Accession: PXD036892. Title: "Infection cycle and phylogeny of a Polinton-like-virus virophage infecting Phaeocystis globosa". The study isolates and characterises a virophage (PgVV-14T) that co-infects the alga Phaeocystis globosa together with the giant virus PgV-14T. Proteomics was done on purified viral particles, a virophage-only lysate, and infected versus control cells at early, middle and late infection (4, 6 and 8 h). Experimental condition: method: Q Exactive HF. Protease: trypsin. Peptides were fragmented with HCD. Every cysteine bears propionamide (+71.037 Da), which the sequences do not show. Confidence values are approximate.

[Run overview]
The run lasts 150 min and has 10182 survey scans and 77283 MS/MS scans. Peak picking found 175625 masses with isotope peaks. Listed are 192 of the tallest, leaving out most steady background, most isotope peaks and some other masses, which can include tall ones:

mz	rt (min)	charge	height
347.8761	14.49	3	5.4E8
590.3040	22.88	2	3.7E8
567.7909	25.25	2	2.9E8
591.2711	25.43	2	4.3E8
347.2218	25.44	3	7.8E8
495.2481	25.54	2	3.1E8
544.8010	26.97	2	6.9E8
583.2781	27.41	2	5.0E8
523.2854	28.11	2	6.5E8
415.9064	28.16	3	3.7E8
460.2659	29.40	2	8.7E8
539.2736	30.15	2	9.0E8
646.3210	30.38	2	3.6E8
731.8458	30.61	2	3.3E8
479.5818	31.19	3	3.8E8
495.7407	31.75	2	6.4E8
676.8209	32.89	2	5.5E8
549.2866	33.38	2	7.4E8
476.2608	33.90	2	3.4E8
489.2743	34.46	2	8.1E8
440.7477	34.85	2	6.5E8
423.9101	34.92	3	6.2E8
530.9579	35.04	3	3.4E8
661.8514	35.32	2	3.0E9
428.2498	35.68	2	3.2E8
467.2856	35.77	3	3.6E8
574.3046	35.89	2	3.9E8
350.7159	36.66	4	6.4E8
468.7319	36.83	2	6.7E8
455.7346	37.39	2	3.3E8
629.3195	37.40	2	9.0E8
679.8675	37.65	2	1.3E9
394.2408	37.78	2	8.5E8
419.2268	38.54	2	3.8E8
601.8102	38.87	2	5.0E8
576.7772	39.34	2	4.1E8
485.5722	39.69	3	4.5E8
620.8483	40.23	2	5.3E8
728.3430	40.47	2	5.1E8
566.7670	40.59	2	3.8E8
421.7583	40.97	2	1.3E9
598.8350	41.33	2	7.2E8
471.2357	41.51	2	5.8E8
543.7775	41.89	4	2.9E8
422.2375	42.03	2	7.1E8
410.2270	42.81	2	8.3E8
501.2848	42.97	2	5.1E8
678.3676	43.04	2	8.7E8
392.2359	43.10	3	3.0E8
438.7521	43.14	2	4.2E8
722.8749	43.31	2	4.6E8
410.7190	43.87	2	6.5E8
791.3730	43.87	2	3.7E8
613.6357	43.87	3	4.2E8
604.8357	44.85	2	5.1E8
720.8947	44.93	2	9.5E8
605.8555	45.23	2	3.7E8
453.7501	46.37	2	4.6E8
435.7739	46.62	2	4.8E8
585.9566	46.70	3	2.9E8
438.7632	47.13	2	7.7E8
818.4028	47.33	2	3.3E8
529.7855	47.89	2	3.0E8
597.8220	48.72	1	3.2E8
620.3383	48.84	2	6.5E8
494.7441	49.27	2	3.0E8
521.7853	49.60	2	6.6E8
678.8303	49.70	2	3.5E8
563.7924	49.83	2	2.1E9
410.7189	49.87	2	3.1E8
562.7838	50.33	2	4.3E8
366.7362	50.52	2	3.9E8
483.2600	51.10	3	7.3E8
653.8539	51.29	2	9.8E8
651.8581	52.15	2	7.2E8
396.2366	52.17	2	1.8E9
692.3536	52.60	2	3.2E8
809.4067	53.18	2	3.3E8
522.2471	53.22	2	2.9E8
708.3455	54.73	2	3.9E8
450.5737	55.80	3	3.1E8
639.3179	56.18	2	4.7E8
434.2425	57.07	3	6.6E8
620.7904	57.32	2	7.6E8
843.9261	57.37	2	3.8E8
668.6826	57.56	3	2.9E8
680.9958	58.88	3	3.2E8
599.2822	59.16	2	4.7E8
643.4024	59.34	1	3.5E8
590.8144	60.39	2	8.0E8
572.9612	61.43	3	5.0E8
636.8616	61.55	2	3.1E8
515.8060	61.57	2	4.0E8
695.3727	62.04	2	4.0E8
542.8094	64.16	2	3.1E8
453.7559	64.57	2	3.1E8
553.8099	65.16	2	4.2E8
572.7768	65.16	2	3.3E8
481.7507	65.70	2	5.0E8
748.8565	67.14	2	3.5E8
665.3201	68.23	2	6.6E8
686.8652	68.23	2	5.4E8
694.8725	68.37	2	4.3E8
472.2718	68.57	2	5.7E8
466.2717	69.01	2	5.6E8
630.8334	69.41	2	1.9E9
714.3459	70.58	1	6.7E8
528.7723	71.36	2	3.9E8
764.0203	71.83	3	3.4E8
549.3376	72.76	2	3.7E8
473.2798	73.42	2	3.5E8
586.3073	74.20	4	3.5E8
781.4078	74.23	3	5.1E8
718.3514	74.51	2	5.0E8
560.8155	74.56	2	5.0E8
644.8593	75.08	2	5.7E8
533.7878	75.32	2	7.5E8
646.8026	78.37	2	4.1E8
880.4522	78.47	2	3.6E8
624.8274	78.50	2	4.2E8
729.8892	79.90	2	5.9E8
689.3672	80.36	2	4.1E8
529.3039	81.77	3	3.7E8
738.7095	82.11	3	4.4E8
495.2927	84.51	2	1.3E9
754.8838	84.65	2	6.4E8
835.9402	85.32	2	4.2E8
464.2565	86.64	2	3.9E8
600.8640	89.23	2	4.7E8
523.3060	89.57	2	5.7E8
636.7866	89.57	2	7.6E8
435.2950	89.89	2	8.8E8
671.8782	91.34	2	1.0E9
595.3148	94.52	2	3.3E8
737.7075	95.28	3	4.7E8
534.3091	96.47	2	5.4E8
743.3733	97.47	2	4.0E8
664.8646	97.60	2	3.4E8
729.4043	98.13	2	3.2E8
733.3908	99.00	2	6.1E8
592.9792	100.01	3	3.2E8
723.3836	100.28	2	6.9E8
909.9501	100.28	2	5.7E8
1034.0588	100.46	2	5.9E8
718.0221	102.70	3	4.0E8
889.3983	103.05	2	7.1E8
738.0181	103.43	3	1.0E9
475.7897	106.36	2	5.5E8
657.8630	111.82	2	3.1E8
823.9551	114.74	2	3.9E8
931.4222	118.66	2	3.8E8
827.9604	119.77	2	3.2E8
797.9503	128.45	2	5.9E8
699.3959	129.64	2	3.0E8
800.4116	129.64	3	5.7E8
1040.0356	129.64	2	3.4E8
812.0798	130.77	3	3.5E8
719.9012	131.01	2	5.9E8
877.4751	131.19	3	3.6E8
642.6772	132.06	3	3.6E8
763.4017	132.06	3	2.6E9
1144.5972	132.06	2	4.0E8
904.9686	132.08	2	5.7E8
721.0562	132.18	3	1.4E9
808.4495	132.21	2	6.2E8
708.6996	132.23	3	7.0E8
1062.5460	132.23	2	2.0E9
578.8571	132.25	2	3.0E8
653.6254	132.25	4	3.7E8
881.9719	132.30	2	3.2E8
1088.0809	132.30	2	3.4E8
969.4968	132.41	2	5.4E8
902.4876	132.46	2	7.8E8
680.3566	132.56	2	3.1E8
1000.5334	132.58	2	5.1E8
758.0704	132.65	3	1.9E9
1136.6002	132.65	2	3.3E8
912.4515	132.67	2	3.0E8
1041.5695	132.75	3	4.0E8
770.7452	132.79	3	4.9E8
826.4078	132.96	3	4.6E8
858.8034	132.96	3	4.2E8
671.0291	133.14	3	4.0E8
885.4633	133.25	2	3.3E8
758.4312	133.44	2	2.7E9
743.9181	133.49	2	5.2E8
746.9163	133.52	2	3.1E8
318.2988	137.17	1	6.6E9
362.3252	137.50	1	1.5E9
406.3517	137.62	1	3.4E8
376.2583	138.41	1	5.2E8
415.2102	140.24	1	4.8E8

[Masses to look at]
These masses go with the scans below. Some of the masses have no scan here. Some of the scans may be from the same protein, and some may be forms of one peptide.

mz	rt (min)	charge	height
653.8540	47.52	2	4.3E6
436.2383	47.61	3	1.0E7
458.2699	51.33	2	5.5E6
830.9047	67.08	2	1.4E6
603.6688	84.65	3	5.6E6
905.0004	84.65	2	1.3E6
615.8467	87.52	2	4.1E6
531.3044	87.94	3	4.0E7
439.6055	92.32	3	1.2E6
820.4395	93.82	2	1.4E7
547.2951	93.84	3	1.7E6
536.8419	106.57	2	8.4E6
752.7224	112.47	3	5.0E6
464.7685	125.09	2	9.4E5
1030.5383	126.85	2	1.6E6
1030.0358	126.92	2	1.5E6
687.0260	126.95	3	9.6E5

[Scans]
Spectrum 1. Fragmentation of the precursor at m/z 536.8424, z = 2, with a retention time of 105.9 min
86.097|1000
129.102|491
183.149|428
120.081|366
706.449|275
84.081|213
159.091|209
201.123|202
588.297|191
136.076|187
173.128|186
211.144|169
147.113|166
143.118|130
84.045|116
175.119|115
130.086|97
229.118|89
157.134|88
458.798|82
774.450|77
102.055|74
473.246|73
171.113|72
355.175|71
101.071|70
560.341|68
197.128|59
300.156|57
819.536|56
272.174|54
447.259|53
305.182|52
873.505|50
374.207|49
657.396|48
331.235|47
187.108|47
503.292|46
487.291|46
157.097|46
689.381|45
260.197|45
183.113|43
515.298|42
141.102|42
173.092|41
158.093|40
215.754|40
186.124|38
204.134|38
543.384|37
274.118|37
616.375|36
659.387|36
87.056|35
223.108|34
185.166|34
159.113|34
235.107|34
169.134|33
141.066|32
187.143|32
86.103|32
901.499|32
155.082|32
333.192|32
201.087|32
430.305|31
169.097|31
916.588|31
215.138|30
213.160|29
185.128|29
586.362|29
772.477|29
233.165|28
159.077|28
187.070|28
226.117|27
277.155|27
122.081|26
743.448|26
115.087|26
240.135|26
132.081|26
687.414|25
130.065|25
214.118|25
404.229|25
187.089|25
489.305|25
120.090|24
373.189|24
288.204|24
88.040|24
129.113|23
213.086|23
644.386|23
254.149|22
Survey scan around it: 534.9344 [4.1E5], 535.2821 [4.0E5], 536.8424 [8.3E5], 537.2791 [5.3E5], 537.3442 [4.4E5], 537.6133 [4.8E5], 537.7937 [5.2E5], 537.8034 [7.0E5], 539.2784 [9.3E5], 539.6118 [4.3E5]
Match: GVPIYIVALK - very high, 99%
Interpreted peaks: 84.081 immonium K-17; 86.097 immonium L/I; 129.102 a_2; 130.086 y_1-17; 136.076 immonium Y; 147.113 y_1; 157.097 b_2; 254.149 b_3; 260.197 y_2; 331.235 y_3; 374.207 internal PIY; 430.305 y_4; 447.259 internal YIVA; 458.798 y_8^2; 487.291 internal PIYI; 489.305 internal IYIV; 543.384 y_5; 586.362 internal PIYIV; 657.396 internal PIYIVA; 706.449 y_6; 819.536 y_7; 916.588 y_8

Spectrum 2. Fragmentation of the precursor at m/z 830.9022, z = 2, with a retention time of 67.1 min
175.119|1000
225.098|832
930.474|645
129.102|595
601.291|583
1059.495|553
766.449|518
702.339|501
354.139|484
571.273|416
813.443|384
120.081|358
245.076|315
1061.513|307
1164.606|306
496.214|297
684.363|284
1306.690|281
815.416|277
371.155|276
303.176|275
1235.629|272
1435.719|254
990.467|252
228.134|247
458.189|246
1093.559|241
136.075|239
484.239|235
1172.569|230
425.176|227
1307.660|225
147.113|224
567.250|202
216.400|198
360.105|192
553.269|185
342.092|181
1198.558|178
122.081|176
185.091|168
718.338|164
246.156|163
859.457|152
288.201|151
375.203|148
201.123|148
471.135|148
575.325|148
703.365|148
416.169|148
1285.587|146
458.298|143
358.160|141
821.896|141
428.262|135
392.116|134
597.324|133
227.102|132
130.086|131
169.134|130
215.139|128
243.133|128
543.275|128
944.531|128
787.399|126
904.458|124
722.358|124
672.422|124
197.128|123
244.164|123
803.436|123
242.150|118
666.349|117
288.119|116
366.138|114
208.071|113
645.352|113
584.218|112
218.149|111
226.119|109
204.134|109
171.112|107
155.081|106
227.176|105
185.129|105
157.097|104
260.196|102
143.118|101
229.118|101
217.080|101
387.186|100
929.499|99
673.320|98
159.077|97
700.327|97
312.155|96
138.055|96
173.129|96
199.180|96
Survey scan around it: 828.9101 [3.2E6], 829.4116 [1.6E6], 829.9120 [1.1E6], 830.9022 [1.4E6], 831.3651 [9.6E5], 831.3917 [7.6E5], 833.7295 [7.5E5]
Match: LNFSHATEDEVELR with an M+1 precursor - high, 85%
Interpreted peaks: 120.081 immonium F; 175.119 y_1; 228.134 b_2; 288.201 y_2; 375.203 b_3; 645.352 y_5; 821.896 precursor-17^2; 990.467 y_8; 1061.513 y_9; 1198.558 y_10; 1285.587 y_11

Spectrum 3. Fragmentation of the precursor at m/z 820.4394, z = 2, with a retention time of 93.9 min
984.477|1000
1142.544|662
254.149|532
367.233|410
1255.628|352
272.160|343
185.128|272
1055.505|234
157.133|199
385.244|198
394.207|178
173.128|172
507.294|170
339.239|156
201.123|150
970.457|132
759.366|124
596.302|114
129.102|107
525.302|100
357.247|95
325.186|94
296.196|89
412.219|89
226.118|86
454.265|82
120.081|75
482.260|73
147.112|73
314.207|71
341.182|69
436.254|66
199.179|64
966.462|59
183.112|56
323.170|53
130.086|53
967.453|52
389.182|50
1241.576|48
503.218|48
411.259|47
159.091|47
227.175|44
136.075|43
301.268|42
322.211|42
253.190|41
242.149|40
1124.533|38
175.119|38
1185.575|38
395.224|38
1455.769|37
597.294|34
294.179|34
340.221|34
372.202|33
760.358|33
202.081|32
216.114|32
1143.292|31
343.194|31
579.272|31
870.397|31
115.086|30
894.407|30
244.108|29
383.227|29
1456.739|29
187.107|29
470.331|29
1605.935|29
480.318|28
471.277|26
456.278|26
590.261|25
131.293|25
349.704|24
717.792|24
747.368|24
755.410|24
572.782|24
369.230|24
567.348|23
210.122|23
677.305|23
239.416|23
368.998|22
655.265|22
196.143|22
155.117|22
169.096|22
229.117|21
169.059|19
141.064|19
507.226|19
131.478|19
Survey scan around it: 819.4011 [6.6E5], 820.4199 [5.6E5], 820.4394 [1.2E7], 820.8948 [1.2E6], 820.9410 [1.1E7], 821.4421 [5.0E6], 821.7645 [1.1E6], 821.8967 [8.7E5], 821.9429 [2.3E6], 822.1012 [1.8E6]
Match: ALSIISAPQYNSTFK - very high, 99%
Interpreted peaks: 120.081 immonium F; 129.102 y_1-18; 130.086 y_1-17; 136.075 immonium Y; 147.112 y_1; 157.133 a_2; 169.096 internal AP; 173.128 internal LS-28; 183.112 internal LS-18; 185.128 b_2; 199.179 internal II-28; 201.123 internal LS; 202.081 internal NS; 226.118 internal PQ; 227.175 internal II; 254.149 b_3-18; 272.160 b_3; 294.179 y_2; 296.196 internal LSI-18; 314.207 internal LSI; 357.247 a_4; 367.233 b_4-18; 385.244 b_4; 389.182 internal PQY; 395.224 y_3; 480.318 b_5-18; 482.260 y_4; 567.348 b_6-18; 579.272 y_5-17; 596.302 y_5; 759.366 y_6; 870.397 y_7-17; 966.462 y_8-18; 967.453 y_8-17; 984.477 y_8; 1055.505 y_9; 1124.533 y_10-18; 1142.544 y_10; 1255.628 y_11

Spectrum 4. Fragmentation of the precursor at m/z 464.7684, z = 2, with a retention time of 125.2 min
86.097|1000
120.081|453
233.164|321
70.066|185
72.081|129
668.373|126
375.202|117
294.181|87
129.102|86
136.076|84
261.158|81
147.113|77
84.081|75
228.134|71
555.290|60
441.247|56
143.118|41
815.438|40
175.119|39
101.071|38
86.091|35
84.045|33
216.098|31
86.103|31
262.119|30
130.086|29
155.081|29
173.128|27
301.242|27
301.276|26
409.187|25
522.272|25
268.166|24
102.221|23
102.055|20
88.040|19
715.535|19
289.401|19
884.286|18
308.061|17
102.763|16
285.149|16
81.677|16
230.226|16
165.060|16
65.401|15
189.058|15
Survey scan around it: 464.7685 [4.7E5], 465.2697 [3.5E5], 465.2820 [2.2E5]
Match: LFINFFK - very high, 99%
Interpreted peaks: 84.081 immonium K-17; 86.097 immonium L/I; 120.081 immonium F; 129.102 y_1-18; 130.086 y_1-17; 147.113 y_1; 228.134 internal IN; 233.164 a_2; 261.158 b_2; 262.119 internal NF; 294.181 y_2; 375.202 internal FIN; 409.187 internal NFF; 441.247 y_3; 555.290 y_4; 668.373 y_5; 815.438 y_6

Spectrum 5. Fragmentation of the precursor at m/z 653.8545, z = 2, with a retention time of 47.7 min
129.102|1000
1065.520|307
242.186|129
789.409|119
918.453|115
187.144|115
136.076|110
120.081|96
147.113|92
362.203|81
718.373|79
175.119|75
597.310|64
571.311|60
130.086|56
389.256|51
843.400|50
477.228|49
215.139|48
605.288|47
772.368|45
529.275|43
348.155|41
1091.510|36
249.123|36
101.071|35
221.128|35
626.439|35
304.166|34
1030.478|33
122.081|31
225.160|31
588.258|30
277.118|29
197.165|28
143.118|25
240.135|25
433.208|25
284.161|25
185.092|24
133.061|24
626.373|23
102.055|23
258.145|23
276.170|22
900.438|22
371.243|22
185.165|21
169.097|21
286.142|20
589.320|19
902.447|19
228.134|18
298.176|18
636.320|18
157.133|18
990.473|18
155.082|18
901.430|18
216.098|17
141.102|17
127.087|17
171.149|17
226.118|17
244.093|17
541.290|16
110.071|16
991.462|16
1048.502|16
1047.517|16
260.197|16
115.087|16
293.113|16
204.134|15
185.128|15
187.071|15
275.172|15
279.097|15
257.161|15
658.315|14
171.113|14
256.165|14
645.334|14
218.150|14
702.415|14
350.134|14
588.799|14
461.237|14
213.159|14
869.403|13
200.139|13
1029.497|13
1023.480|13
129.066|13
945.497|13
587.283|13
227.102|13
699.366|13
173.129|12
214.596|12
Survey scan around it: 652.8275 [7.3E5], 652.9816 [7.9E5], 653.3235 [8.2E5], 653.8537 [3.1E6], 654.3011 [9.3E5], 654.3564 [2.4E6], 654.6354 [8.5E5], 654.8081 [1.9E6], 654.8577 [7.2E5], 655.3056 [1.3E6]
Match: LKFEALQDSQK - very high, 99%
Interpreted peaks: 101.071 immonium Q; 102.055 immonium E; 120.081 immonium F; 129.102 y_1-18; 130.086 y_1-17; 147.113 y_1; 225.160 b_2-17; 242.186 b_2; 257.161 y_2-18; 258.145 y_2-17; 275.172 y_2; 348.155 internal FEA; 362.203 y_3; 371.243 b_3-18; 389.256 b_3; 461.237 internal FEAL; 477.228 y_4; 587.283 y_5-18; 588.258 y_5-17; 588.799 y_10-17^2; 597.310 y_10^2; 605.288 y_5; 645.334 precursor-17^2; 702.415 b_6; 718.373 y_6; 789.409 y_7; 900.438 y_8-18; 901.430 y_8-17; 918.453 y_8; 945.497 b_8; 1047.517 y_9-18; 1048.502 y_9-17; 1065.520 y_9

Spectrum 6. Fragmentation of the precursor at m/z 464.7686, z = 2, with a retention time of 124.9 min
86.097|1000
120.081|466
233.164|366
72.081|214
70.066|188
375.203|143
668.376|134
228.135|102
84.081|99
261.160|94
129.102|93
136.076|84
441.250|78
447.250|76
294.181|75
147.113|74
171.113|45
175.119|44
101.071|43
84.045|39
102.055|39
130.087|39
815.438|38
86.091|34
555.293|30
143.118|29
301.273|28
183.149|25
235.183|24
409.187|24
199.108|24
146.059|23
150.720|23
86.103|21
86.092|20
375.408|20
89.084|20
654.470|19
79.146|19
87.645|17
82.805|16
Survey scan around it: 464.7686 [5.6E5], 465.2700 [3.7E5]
The same precursor as scan 4 and at about the same time. The peaks in common include scan 4's b_2, y_1, y_2, y_3, y_4, y_5 and y_6.
Match: LFINFFK - very high, 99%
Interpreted peaks: 84.081 immonium K-17; 86.097 immonium L/I; 120.081 immonium F; 129.102 y_1-18; 130.087 y_1-17; 147.113 y_1; 228.135 internal IN; 233.164 a_2; 261.160 b_2; 294.181 y_2; 375.203 internal FIN; 409.187 internal NFF; 441.250 y_3; 555.293 y_4; 668.376 y_5; 815.438 y_6

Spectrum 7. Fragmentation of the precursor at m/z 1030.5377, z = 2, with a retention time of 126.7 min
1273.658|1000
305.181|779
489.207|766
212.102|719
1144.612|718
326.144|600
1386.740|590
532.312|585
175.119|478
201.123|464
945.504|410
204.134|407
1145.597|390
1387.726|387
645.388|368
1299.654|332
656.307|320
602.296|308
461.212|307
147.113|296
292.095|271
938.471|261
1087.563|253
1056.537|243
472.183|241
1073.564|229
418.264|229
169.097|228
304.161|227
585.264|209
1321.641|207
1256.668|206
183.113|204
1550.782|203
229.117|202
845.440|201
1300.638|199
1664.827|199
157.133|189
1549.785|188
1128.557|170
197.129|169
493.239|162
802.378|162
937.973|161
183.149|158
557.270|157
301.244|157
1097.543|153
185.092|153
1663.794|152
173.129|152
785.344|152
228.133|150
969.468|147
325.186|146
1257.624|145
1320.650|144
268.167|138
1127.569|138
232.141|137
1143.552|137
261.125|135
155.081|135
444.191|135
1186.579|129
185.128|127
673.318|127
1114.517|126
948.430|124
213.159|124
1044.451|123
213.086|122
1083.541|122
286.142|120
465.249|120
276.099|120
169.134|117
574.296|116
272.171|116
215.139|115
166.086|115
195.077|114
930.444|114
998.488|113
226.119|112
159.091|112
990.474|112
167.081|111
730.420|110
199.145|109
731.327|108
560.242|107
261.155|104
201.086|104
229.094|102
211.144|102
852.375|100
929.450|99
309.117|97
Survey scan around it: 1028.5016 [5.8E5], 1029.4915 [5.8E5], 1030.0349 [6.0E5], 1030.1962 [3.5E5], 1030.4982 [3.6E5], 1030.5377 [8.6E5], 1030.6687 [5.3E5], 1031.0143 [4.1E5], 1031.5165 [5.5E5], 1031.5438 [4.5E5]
Match: LAPNNYIEAQNWLNITGK with an M+1 precursor - very high, 99%
Interpreted peaks: 147.113 y_1; 157.133 a_2; 159.091 immonium W; 185.128 b_2; 204.134 y_2; 305.181 y_3; 326.144 internal PNN; 418.264 y_4; 489.207 internal PNNY; 493.239 b_5-17; 532.312 y_5; 602.296 internal PNNYI; 645.388 y_6; 656.307 b_6-17; 673.318 b_6; 929.450 y_16-17^2; 937.973 y_16^2; 938.471 y_16^2 isotope; 945.504 y_8; 969.468 b_9-17; 1056.537 y_9-17; 1073.564 y_9; 1097.543 b_10-17; 1127.569 y_10-17; 1144.612 y_10; 1273.658 y_11; 1386.740 y_12; 1549.785 y_13; 1550.782 y_13 isotope

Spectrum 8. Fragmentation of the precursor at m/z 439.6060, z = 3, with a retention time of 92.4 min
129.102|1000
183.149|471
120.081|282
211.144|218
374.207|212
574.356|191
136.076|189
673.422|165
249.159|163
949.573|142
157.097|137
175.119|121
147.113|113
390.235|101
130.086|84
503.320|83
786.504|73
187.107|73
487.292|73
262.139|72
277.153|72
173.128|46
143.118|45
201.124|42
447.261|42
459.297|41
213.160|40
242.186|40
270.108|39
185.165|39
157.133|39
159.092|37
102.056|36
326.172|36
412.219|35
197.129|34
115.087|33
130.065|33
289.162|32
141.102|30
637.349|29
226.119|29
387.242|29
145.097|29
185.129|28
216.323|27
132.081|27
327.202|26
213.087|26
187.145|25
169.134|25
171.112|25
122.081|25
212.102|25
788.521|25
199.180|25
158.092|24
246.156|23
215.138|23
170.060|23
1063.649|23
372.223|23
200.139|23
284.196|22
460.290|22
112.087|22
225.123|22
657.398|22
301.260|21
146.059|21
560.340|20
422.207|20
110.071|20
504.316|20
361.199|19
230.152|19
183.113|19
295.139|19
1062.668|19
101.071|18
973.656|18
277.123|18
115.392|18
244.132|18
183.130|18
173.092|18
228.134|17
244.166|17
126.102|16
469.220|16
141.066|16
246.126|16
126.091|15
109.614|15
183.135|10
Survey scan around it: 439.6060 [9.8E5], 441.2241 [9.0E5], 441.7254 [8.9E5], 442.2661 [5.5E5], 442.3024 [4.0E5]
Match: GVPIYIVALKDK with an M+1 precursor - very high, 99%
Interpreted peaks: 129.102 a_2; 130.086 y_1-17; 136.076 immonium Y; 143.118 internal VA-28; 147.113 y_1; 157.097 b_2; 157.133 internal AL-28; 169.134 internal VP-28; 171.112 internal VA; 183.149 internal PI-28; 185.129 internal AL; 185.165 internal IV-28; 187.107 y_3-17^2; 197.129 internal VP; 211.144 internal PI; 213.160 internal IV; 242.186 internal LK; 244.132 y_2-18; 249.159 internal IY-28; 262.139 y_2; 277.153 internal IY; 284.196 internal IVA; 372.223 y_3-18; 374.207 internal PIY; 387.242 y_10^3; 390.235 y_3; 447.261 internal YIVA; 487.292 internal PIYI; 503.320 y_4; 574.356 y_5; 657.398 internal PIYIVA; 673.422 y_6; 786.504 y_7; 949.573 y_8; 1062.668 y_9

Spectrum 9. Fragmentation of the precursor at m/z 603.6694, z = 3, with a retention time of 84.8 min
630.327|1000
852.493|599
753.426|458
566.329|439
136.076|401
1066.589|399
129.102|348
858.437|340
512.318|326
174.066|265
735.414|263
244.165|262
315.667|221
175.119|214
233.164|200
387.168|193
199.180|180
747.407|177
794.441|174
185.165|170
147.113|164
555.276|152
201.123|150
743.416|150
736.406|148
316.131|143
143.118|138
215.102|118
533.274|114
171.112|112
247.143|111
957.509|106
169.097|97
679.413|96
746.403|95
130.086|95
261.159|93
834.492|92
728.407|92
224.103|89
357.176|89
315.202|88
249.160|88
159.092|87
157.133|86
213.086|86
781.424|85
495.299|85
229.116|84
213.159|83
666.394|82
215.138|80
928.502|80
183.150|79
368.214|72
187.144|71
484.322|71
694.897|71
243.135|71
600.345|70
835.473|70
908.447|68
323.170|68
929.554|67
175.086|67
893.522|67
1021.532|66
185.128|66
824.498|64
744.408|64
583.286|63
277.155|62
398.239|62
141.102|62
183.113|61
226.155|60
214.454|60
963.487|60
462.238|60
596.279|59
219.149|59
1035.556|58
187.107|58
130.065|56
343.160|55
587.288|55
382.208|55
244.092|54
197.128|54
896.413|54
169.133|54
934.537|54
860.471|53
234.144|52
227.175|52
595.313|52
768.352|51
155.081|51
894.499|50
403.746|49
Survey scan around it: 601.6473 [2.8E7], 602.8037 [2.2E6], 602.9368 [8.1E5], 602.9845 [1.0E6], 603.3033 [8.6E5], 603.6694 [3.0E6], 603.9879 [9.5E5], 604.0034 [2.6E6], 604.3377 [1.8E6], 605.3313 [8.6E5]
Match: KGVNLPGSVVDLPAM[+15.9949]APK - very high, 99%
Interpreted peaks: 129.102 y_1-18; 130.086 y_1-17; 147.113 y_1; 155.081 internal PG; 169.097 b_2-17; 187.107 internal SV; 201.123 internal DL-28; 215.102 internal VD; 226.155 y_2-18; 229.116 internal DL; 244.165 y_2; 315.202 y_3; 315.667 y_6^2; 316.131 internal PAM[+15.9949]; 368.214 b_8-18^2; 382.208 b_4-17; 387.168 internal PAM[+15.9949]A; 398.239 y_4-64; 462.238 y_4; 484.322 a_5; 512.318 b_5; 533.274 y_5; 555.276 internal PGSVVD; 566.329 y_6-64; 630.327 y_6; 666.394 b_7; 679.413 y_7-64; 735.414 b_8-18; 743.416 y_7; 753.426 b_8; 794.441 y_8-64; 824.498 a_9; 835.473 b_9-17; 852.493 b_9; 858.437 y_8; 934.537 b_10-17; 957.509 y_9; 1066.589 b_11

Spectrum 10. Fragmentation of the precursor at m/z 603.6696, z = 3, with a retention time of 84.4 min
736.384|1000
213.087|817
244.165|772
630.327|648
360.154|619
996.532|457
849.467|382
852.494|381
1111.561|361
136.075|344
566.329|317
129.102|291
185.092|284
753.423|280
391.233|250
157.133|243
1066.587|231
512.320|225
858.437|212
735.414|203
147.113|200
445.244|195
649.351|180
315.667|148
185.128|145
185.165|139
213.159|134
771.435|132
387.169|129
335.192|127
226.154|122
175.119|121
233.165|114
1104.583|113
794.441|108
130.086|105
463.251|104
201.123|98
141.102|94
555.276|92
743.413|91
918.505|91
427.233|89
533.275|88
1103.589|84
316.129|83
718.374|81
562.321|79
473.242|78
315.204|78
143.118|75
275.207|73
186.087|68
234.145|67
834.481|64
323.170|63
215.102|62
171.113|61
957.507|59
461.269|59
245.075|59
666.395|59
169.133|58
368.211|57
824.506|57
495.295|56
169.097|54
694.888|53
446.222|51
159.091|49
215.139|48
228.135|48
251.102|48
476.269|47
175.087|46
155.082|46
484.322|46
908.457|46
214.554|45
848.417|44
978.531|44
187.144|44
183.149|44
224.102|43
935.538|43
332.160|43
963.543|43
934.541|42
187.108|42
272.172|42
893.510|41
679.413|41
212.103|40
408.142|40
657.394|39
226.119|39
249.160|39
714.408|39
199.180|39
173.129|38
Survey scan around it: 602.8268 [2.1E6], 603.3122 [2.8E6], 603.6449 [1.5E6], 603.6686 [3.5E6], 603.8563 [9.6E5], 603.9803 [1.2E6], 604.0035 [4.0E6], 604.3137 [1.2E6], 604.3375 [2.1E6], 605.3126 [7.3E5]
Same precursor as scan 9 and at about the same time. The peaks in common include that scan's y_2, y_3, y_5, y_6, y_6^2, y_7, y_8 and y_9.
Match: KGVNLPGSVVDLPAM[+15.9949]APK - very high, 99%
Interpreted peaks: 129.102 y_1-18; 130.086 y_1-17; 147.113 y_1; 169.097 b_2-17; 226.154 y_2-18; 244.165 y_2; 315.204 y_3; 315.667 y_6^2; 368.211 b_8-18^2; 387.169 internal PAM[+15.9949]A; 484.322 a_5; 495.295 b_5-17; 512.320 b_5; 533.275 y_5; 555.276 internal PGSVVD; 566.329 y_6-64; 630.327 y_6; 649.351 y_13^2; 666.395 b_7; 679.413 y_7-64; 735.414 b_8-18; 743.413 y_7; 753.423 b_8; 794.441 y_8-64; 834.481 b_9-18; 852.494 b_9; 858.437 y_8; 893.510 y_9-64; 934.541 b_10-17; 935.538 b_10-17 isotope; 957.507 y_9; 1066.587 b_11

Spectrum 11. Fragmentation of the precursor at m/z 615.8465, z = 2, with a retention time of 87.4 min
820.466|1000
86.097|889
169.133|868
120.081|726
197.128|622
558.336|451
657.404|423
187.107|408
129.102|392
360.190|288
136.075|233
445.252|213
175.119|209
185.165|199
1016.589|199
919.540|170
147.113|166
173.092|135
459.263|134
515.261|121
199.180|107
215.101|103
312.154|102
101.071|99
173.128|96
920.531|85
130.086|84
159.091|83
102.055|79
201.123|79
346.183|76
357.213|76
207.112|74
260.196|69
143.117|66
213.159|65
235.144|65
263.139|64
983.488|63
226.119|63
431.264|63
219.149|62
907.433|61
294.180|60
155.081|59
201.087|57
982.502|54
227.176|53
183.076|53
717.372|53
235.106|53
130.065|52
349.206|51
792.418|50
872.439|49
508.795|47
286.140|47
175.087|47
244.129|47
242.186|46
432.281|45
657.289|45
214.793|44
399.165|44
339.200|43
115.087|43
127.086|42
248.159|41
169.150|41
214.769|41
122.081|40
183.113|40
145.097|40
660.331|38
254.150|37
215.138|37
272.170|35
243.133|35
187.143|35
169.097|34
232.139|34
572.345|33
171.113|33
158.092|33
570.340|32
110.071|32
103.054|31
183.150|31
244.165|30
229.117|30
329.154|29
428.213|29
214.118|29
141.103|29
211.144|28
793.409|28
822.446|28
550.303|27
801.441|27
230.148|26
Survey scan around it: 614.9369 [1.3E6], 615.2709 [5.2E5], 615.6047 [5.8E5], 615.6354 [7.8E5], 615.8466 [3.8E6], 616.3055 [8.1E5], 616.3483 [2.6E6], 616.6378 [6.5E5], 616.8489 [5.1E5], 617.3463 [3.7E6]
Match: DVPVYVIVNGR - very high, 99%
Interpreted peaks: 86.097 immonium L/I; 136.075 immonium Y; 158.092 y_1-17; 175.119 y_1; 187.107 a_2; 215.101 b_2; 232.139 y_2; 312.154 b_3; 329.154 y_3-17; 346.183 y_3; 360.190 internal PVY; 445.252 y_4; 459.263 internal VPVY; 508.795 y_9^2; 558.336 y_5; 572.345 internal PVYVI; 657.404 y_6; 820.466 y_7; 919.540 y_8; 1016.589 y_9

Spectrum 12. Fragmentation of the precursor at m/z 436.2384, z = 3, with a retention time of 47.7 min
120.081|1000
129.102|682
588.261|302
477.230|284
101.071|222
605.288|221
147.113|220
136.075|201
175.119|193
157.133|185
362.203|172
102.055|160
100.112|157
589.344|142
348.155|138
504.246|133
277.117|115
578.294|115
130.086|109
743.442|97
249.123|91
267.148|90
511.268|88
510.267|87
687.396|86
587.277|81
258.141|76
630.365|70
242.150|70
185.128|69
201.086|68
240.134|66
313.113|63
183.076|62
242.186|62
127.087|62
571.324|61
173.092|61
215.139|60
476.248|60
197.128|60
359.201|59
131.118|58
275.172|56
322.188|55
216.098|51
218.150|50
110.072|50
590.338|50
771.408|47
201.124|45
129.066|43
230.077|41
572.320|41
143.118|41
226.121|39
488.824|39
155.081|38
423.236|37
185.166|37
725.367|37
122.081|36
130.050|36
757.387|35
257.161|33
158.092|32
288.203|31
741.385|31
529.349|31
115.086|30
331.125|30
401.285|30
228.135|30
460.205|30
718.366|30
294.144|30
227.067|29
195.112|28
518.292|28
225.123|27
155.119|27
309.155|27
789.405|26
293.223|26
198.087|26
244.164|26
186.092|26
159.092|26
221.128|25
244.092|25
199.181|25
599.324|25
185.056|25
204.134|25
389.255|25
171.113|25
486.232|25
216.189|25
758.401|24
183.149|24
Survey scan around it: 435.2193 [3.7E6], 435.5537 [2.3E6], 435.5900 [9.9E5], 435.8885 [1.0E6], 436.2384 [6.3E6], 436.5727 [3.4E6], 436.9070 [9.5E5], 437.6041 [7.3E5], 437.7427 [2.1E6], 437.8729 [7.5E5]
The same neutral mass as scan 5, in a different charge state and at about the same time. The peaks in common include scan 5's b_3, y_1, y_2, y_3, y_4, y_5, y_6 and y_7.
Match: LKFEALQDSQK - very high, 99%
Interpreted peaks: 101.071 immonium Q; 102.055 immonium E; 120.081 immonium F; 129.102 y_1-18; 130.086 y_1-17; 147.113 y_1; 173.092 y_3-17^2; 242.186 b_2; 257.161 y_2-18; 258.141 y_2-17; 275.172 y_2; 294.144 y_5-18^2; 313.113 internal QDS-18; 331.125 internal QDS; 348.155 internal FEA; 362.203 y_3; 389.255 b_3; 460.205 y_4-17; 476.248 internal KFEA; 477.230 y_4; 518.292 b_4; 571.324 b_5-18; 587.277 y_5-18; 588.261 y_5-17; 605.288 y_5; 718.366 y_6; 771.408 y_7-18; 789.405 y_7

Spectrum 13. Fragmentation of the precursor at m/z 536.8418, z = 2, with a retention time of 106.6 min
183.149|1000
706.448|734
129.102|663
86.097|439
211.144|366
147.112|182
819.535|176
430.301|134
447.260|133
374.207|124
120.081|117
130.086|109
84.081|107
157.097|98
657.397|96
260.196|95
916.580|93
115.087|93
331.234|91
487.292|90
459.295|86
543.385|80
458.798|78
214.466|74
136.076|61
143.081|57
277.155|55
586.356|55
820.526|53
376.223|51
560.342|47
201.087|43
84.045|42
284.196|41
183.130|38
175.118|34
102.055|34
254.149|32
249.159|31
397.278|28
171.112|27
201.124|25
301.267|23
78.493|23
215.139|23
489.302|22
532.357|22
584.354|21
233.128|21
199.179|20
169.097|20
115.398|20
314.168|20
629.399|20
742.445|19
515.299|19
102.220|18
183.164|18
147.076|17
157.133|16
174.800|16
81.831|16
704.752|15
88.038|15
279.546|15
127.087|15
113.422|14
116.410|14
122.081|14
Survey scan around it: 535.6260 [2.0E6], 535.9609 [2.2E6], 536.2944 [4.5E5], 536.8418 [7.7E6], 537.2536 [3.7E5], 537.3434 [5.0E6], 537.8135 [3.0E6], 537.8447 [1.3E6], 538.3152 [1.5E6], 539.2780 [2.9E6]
The same precursor as scan 1. Recurring here: that scan's y_2, y_3, y_4, y_5, y_6, y_7, y_8 and y_8^2.
Match: GVPIYIVALK - very high, 99%
Interpreted peaks: 84.081 immonium K-17; 86.097 immonium L/I; 129.102 a_2; 130.086 y_1-17; 136.076 immonium Y; 147.112 y_1; 157.097 b_2; 171.112 internal VA; 183.149 internal PI-28; 211.144 internal PI; 249.159 internal IY-28; 254.149 b_3; 260.196 y_2; 277.155 internal IY; 284.196 internal IVA; 331.234 y_3; 374.207 internal PIY; 376.223 internal YIV; 397.278 internal IVAL; 430.301 y_4; 447.260 internal YIVA; 458.798 y_8^2; 459.295 y_8^2 isotope; 487.292 internal PIYI; 543.385 y_5; 586.356 internal PIYIV; 657.397 internal PIYIVA; 706.448 y_6; 742.445 b_7; 819.535 y_7; 916.580 y_8

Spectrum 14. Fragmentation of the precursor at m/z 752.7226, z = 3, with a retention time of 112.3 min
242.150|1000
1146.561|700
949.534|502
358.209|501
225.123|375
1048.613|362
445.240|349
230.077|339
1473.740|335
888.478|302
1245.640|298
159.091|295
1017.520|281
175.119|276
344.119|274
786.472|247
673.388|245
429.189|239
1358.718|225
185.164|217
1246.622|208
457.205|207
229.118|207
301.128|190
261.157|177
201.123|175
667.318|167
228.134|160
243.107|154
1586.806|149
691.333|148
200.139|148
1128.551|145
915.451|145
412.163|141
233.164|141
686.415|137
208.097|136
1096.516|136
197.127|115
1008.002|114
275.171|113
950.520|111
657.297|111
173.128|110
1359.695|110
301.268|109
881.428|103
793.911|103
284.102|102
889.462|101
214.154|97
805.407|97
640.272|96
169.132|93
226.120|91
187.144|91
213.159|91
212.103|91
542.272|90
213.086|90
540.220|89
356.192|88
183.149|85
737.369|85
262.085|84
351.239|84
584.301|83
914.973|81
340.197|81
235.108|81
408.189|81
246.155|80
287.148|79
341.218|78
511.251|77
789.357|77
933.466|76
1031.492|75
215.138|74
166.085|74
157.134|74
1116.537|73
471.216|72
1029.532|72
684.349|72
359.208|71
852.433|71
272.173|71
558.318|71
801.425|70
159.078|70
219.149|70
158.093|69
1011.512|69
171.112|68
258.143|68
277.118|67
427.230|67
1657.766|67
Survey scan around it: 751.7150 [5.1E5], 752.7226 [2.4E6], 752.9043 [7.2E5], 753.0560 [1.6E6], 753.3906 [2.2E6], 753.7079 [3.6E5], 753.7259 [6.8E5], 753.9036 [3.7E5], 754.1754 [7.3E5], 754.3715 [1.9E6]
Match: IQWNQLDLVEESDKLSPNK - very high, 99%
Interpreted peaks: 159.091 immonium W; 214.154 a_2; 225.123 b_2-17; 242.150 b_2; 261.157 y_2; 340.197 y_3-18; 356.192 internal NQL; 358.209 y_3; 427.230 y_4-18; 429.189 internal QWN; 445.240 y_4; 471.216 internal NQLD; 542.272 b_4; 558.318 y_5; 686.415 y_6; 737.369 y_13^2; 793.911 y_14^2; 881.428 b_7-17; 888.478 y_8; 914.973 y_16^2; 1008.002 y_17^2; 1011.512 b_8; 1017.520 y_9; 1128.551 y_10-18; 1146.561 y_10; 1245.640 y_11; 1358.718 y_12; 1473.740 y_13; 1586.806 y_14

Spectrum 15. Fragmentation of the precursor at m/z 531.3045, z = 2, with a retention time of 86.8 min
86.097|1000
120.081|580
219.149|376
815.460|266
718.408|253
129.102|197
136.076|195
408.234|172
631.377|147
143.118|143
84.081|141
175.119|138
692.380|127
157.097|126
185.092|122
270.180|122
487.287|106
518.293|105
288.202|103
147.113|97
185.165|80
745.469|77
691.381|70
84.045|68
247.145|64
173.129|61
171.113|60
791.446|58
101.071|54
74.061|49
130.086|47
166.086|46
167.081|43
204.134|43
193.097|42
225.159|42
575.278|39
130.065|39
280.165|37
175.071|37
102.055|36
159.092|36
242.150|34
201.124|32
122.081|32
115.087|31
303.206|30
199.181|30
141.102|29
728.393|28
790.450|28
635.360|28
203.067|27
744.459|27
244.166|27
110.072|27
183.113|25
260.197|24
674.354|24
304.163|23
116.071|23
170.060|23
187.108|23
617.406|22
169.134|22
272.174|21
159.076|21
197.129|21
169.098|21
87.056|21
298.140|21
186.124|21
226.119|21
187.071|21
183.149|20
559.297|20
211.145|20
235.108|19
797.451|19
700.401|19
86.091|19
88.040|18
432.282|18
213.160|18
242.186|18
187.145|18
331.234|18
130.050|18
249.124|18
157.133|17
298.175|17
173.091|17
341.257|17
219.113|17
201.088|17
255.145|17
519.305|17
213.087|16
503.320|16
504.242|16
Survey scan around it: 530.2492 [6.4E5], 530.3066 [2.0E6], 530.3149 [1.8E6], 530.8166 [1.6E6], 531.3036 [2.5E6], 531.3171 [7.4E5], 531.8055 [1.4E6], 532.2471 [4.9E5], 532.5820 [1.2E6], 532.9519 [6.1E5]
Match: FVPSLTELR - high, 85%
Interpreted peaks: 74.061 immonium T; 84.045 immonium E-18; 86.097 immonium L/I; 102.055 immonium E; 120.081 immonium F; 157.097 internal PS-28; 167.081 internal PS-18; 169.134 internal VP-28; 173.129 internal SL-28; 175.119 y_1; 183.113 internal SL-18; 185.092 internal PS; 197.129 internal VP; 201.124 internal SL; 219.149 a_2; 247.145 b_2; 280.165 internal PSL-18; 288.202 y_2; 298.175 internal PSL; 408.234 y_7^2; 518.293 y_4; 631.377 y_5; 700.401 y_6-18; 718.408 y_6; 797.451 y_7-18; 815.460 y_7

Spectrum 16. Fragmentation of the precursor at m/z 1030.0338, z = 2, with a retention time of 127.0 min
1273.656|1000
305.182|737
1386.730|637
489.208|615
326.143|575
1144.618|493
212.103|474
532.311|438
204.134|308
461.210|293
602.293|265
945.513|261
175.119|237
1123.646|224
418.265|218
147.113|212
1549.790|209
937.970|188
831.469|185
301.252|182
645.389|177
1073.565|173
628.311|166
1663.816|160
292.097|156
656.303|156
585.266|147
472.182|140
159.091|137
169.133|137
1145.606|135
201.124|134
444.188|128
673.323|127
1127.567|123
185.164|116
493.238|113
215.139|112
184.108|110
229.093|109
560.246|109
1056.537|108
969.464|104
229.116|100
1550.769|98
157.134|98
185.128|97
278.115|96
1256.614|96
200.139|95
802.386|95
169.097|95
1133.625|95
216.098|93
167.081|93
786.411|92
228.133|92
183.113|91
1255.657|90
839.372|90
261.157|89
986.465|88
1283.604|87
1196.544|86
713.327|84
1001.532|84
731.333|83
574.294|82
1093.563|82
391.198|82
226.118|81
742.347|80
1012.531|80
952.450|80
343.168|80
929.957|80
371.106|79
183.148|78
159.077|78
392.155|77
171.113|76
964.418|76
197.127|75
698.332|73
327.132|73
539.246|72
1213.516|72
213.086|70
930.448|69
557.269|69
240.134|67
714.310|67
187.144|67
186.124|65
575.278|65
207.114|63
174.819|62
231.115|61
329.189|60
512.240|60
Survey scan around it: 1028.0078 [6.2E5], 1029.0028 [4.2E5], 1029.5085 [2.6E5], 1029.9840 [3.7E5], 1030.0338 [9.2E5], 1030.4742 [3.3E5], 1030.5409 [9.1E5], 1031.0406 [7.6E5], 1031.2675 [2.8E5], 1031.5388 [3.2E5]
Match: LAPNNYIEAQNWLNITGK - very high, 99%
Interpreted peaks: 147.113 y_1; 157.134 a_2; 159.077 internal TG; 159.091 immonium W; 169.097 internal AP; 184.108 internal PN-28; 185.128 b_2; 186.124 y_2-18; 187.144 internal IT-28; 197.127 internal IT-18; 200.139 internal LN-28; 204.134 y_2; 212.103 internal PN; 215.139 internal IT; 228.133 internal LN; 229.093 internal NN; 278.115 internal NY; 305.182 y_3; 326.143 internal PNN; 391.198 internal NYI; 392.155 internal NNY; 418.265 y_4; 489.208 internal PNNY; 493.238 b_5-17; 532.311 y_5; 602.293 internal PNNYI; 645.389 y_6; 656.303 b_6-17; 673.323 b_6; 731.333 internal PNNYIE; 786.411 b_7; 831.469 y_7; 937.970 y_16^2; 945.513 y_8; 969.464 b_9-17; 1056.537 y_9-17; 1073.565 y_9; 1127.567 y_10-17; 1144.618 y_10; 1255.657 y_11-18; 1256.614 y_11-17; 1273.656 y_11; 1386.730 y_12; 1549.790 y_13; 1663.816 y_14

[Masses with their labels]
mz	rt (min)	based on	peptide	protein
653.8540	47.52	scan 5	LKFEALQDSQK	ycf80
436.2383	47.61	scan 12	LKFEALQDSQK	ycf80
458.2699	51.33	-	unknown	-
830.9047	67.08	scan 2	LNFSHATEDEVELR with an M+1 precursor	Pyruvate kinase (A0A7S0I343)
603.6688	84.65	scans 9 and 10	KGVNLPGSVVDLPAM[+15.9949]APK	Pyruvate kinase (A0A7S0I343)
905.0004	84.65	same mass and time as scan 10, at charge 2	KGVNLPGSVVDLPAM[+15.9949]APK	Pyruvate kinase (A0A7S0I343)
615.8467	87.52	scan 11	DVPVYVIVNGR	ycf80
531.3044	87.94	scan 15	FVPSLTELR	ycf80
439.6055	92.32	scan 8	GVPIYIVALKDK with an M+1 precursor	ycf80
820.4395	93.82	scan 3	ALSIISAPQYNSTFK	ycf80
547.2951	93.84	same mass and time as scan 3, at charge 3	ALSIISAPQYNSTFK	ycf80
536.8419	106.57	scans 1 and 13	GVPIYIVALK	ycf80
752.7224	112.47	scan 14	IQWNQLDLVEESDKLSPNK	ycf80
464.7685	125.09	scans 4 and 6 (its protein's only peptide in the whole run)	LFINFFK	Thioredoxin domain-containing protein (A0A7S0EEA5) (rests on one peptide)
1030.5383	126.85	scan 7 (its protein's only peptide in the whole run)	LAPNNYIEAQNWLNITGK with an M+1 precursor	ycf3 (rests on one peptide)
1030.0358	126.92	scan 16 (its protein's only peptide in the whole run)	LAPNNYIEAQNWLNITGK	ycf3 (rests on one peptide)
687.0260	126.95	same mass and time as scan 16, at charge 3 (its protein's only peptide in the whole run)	LAPNNYIEAQNWLNITGK	ycf3 (rests on one peptide)

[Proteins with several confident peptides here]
- Scans 1, 3, 5, 8, 11, 12, 13, 14 and 15: 7 peptides of Ycf80 (ycf80, R9ZTZ5, Phaeocystis globosa). These scans cover residues 47-65, 104-114, 238-246, 276-302 and 349-359 of its 478 residues.
- Scans 2, 9 and 10: 2 peptides of Pyruvate kinase (PANT1444_LOCUS19988, A0A7S0I343, Phaeocystis antarctica). These scans cover residues 49-62 and 185-202 of its 509 residues.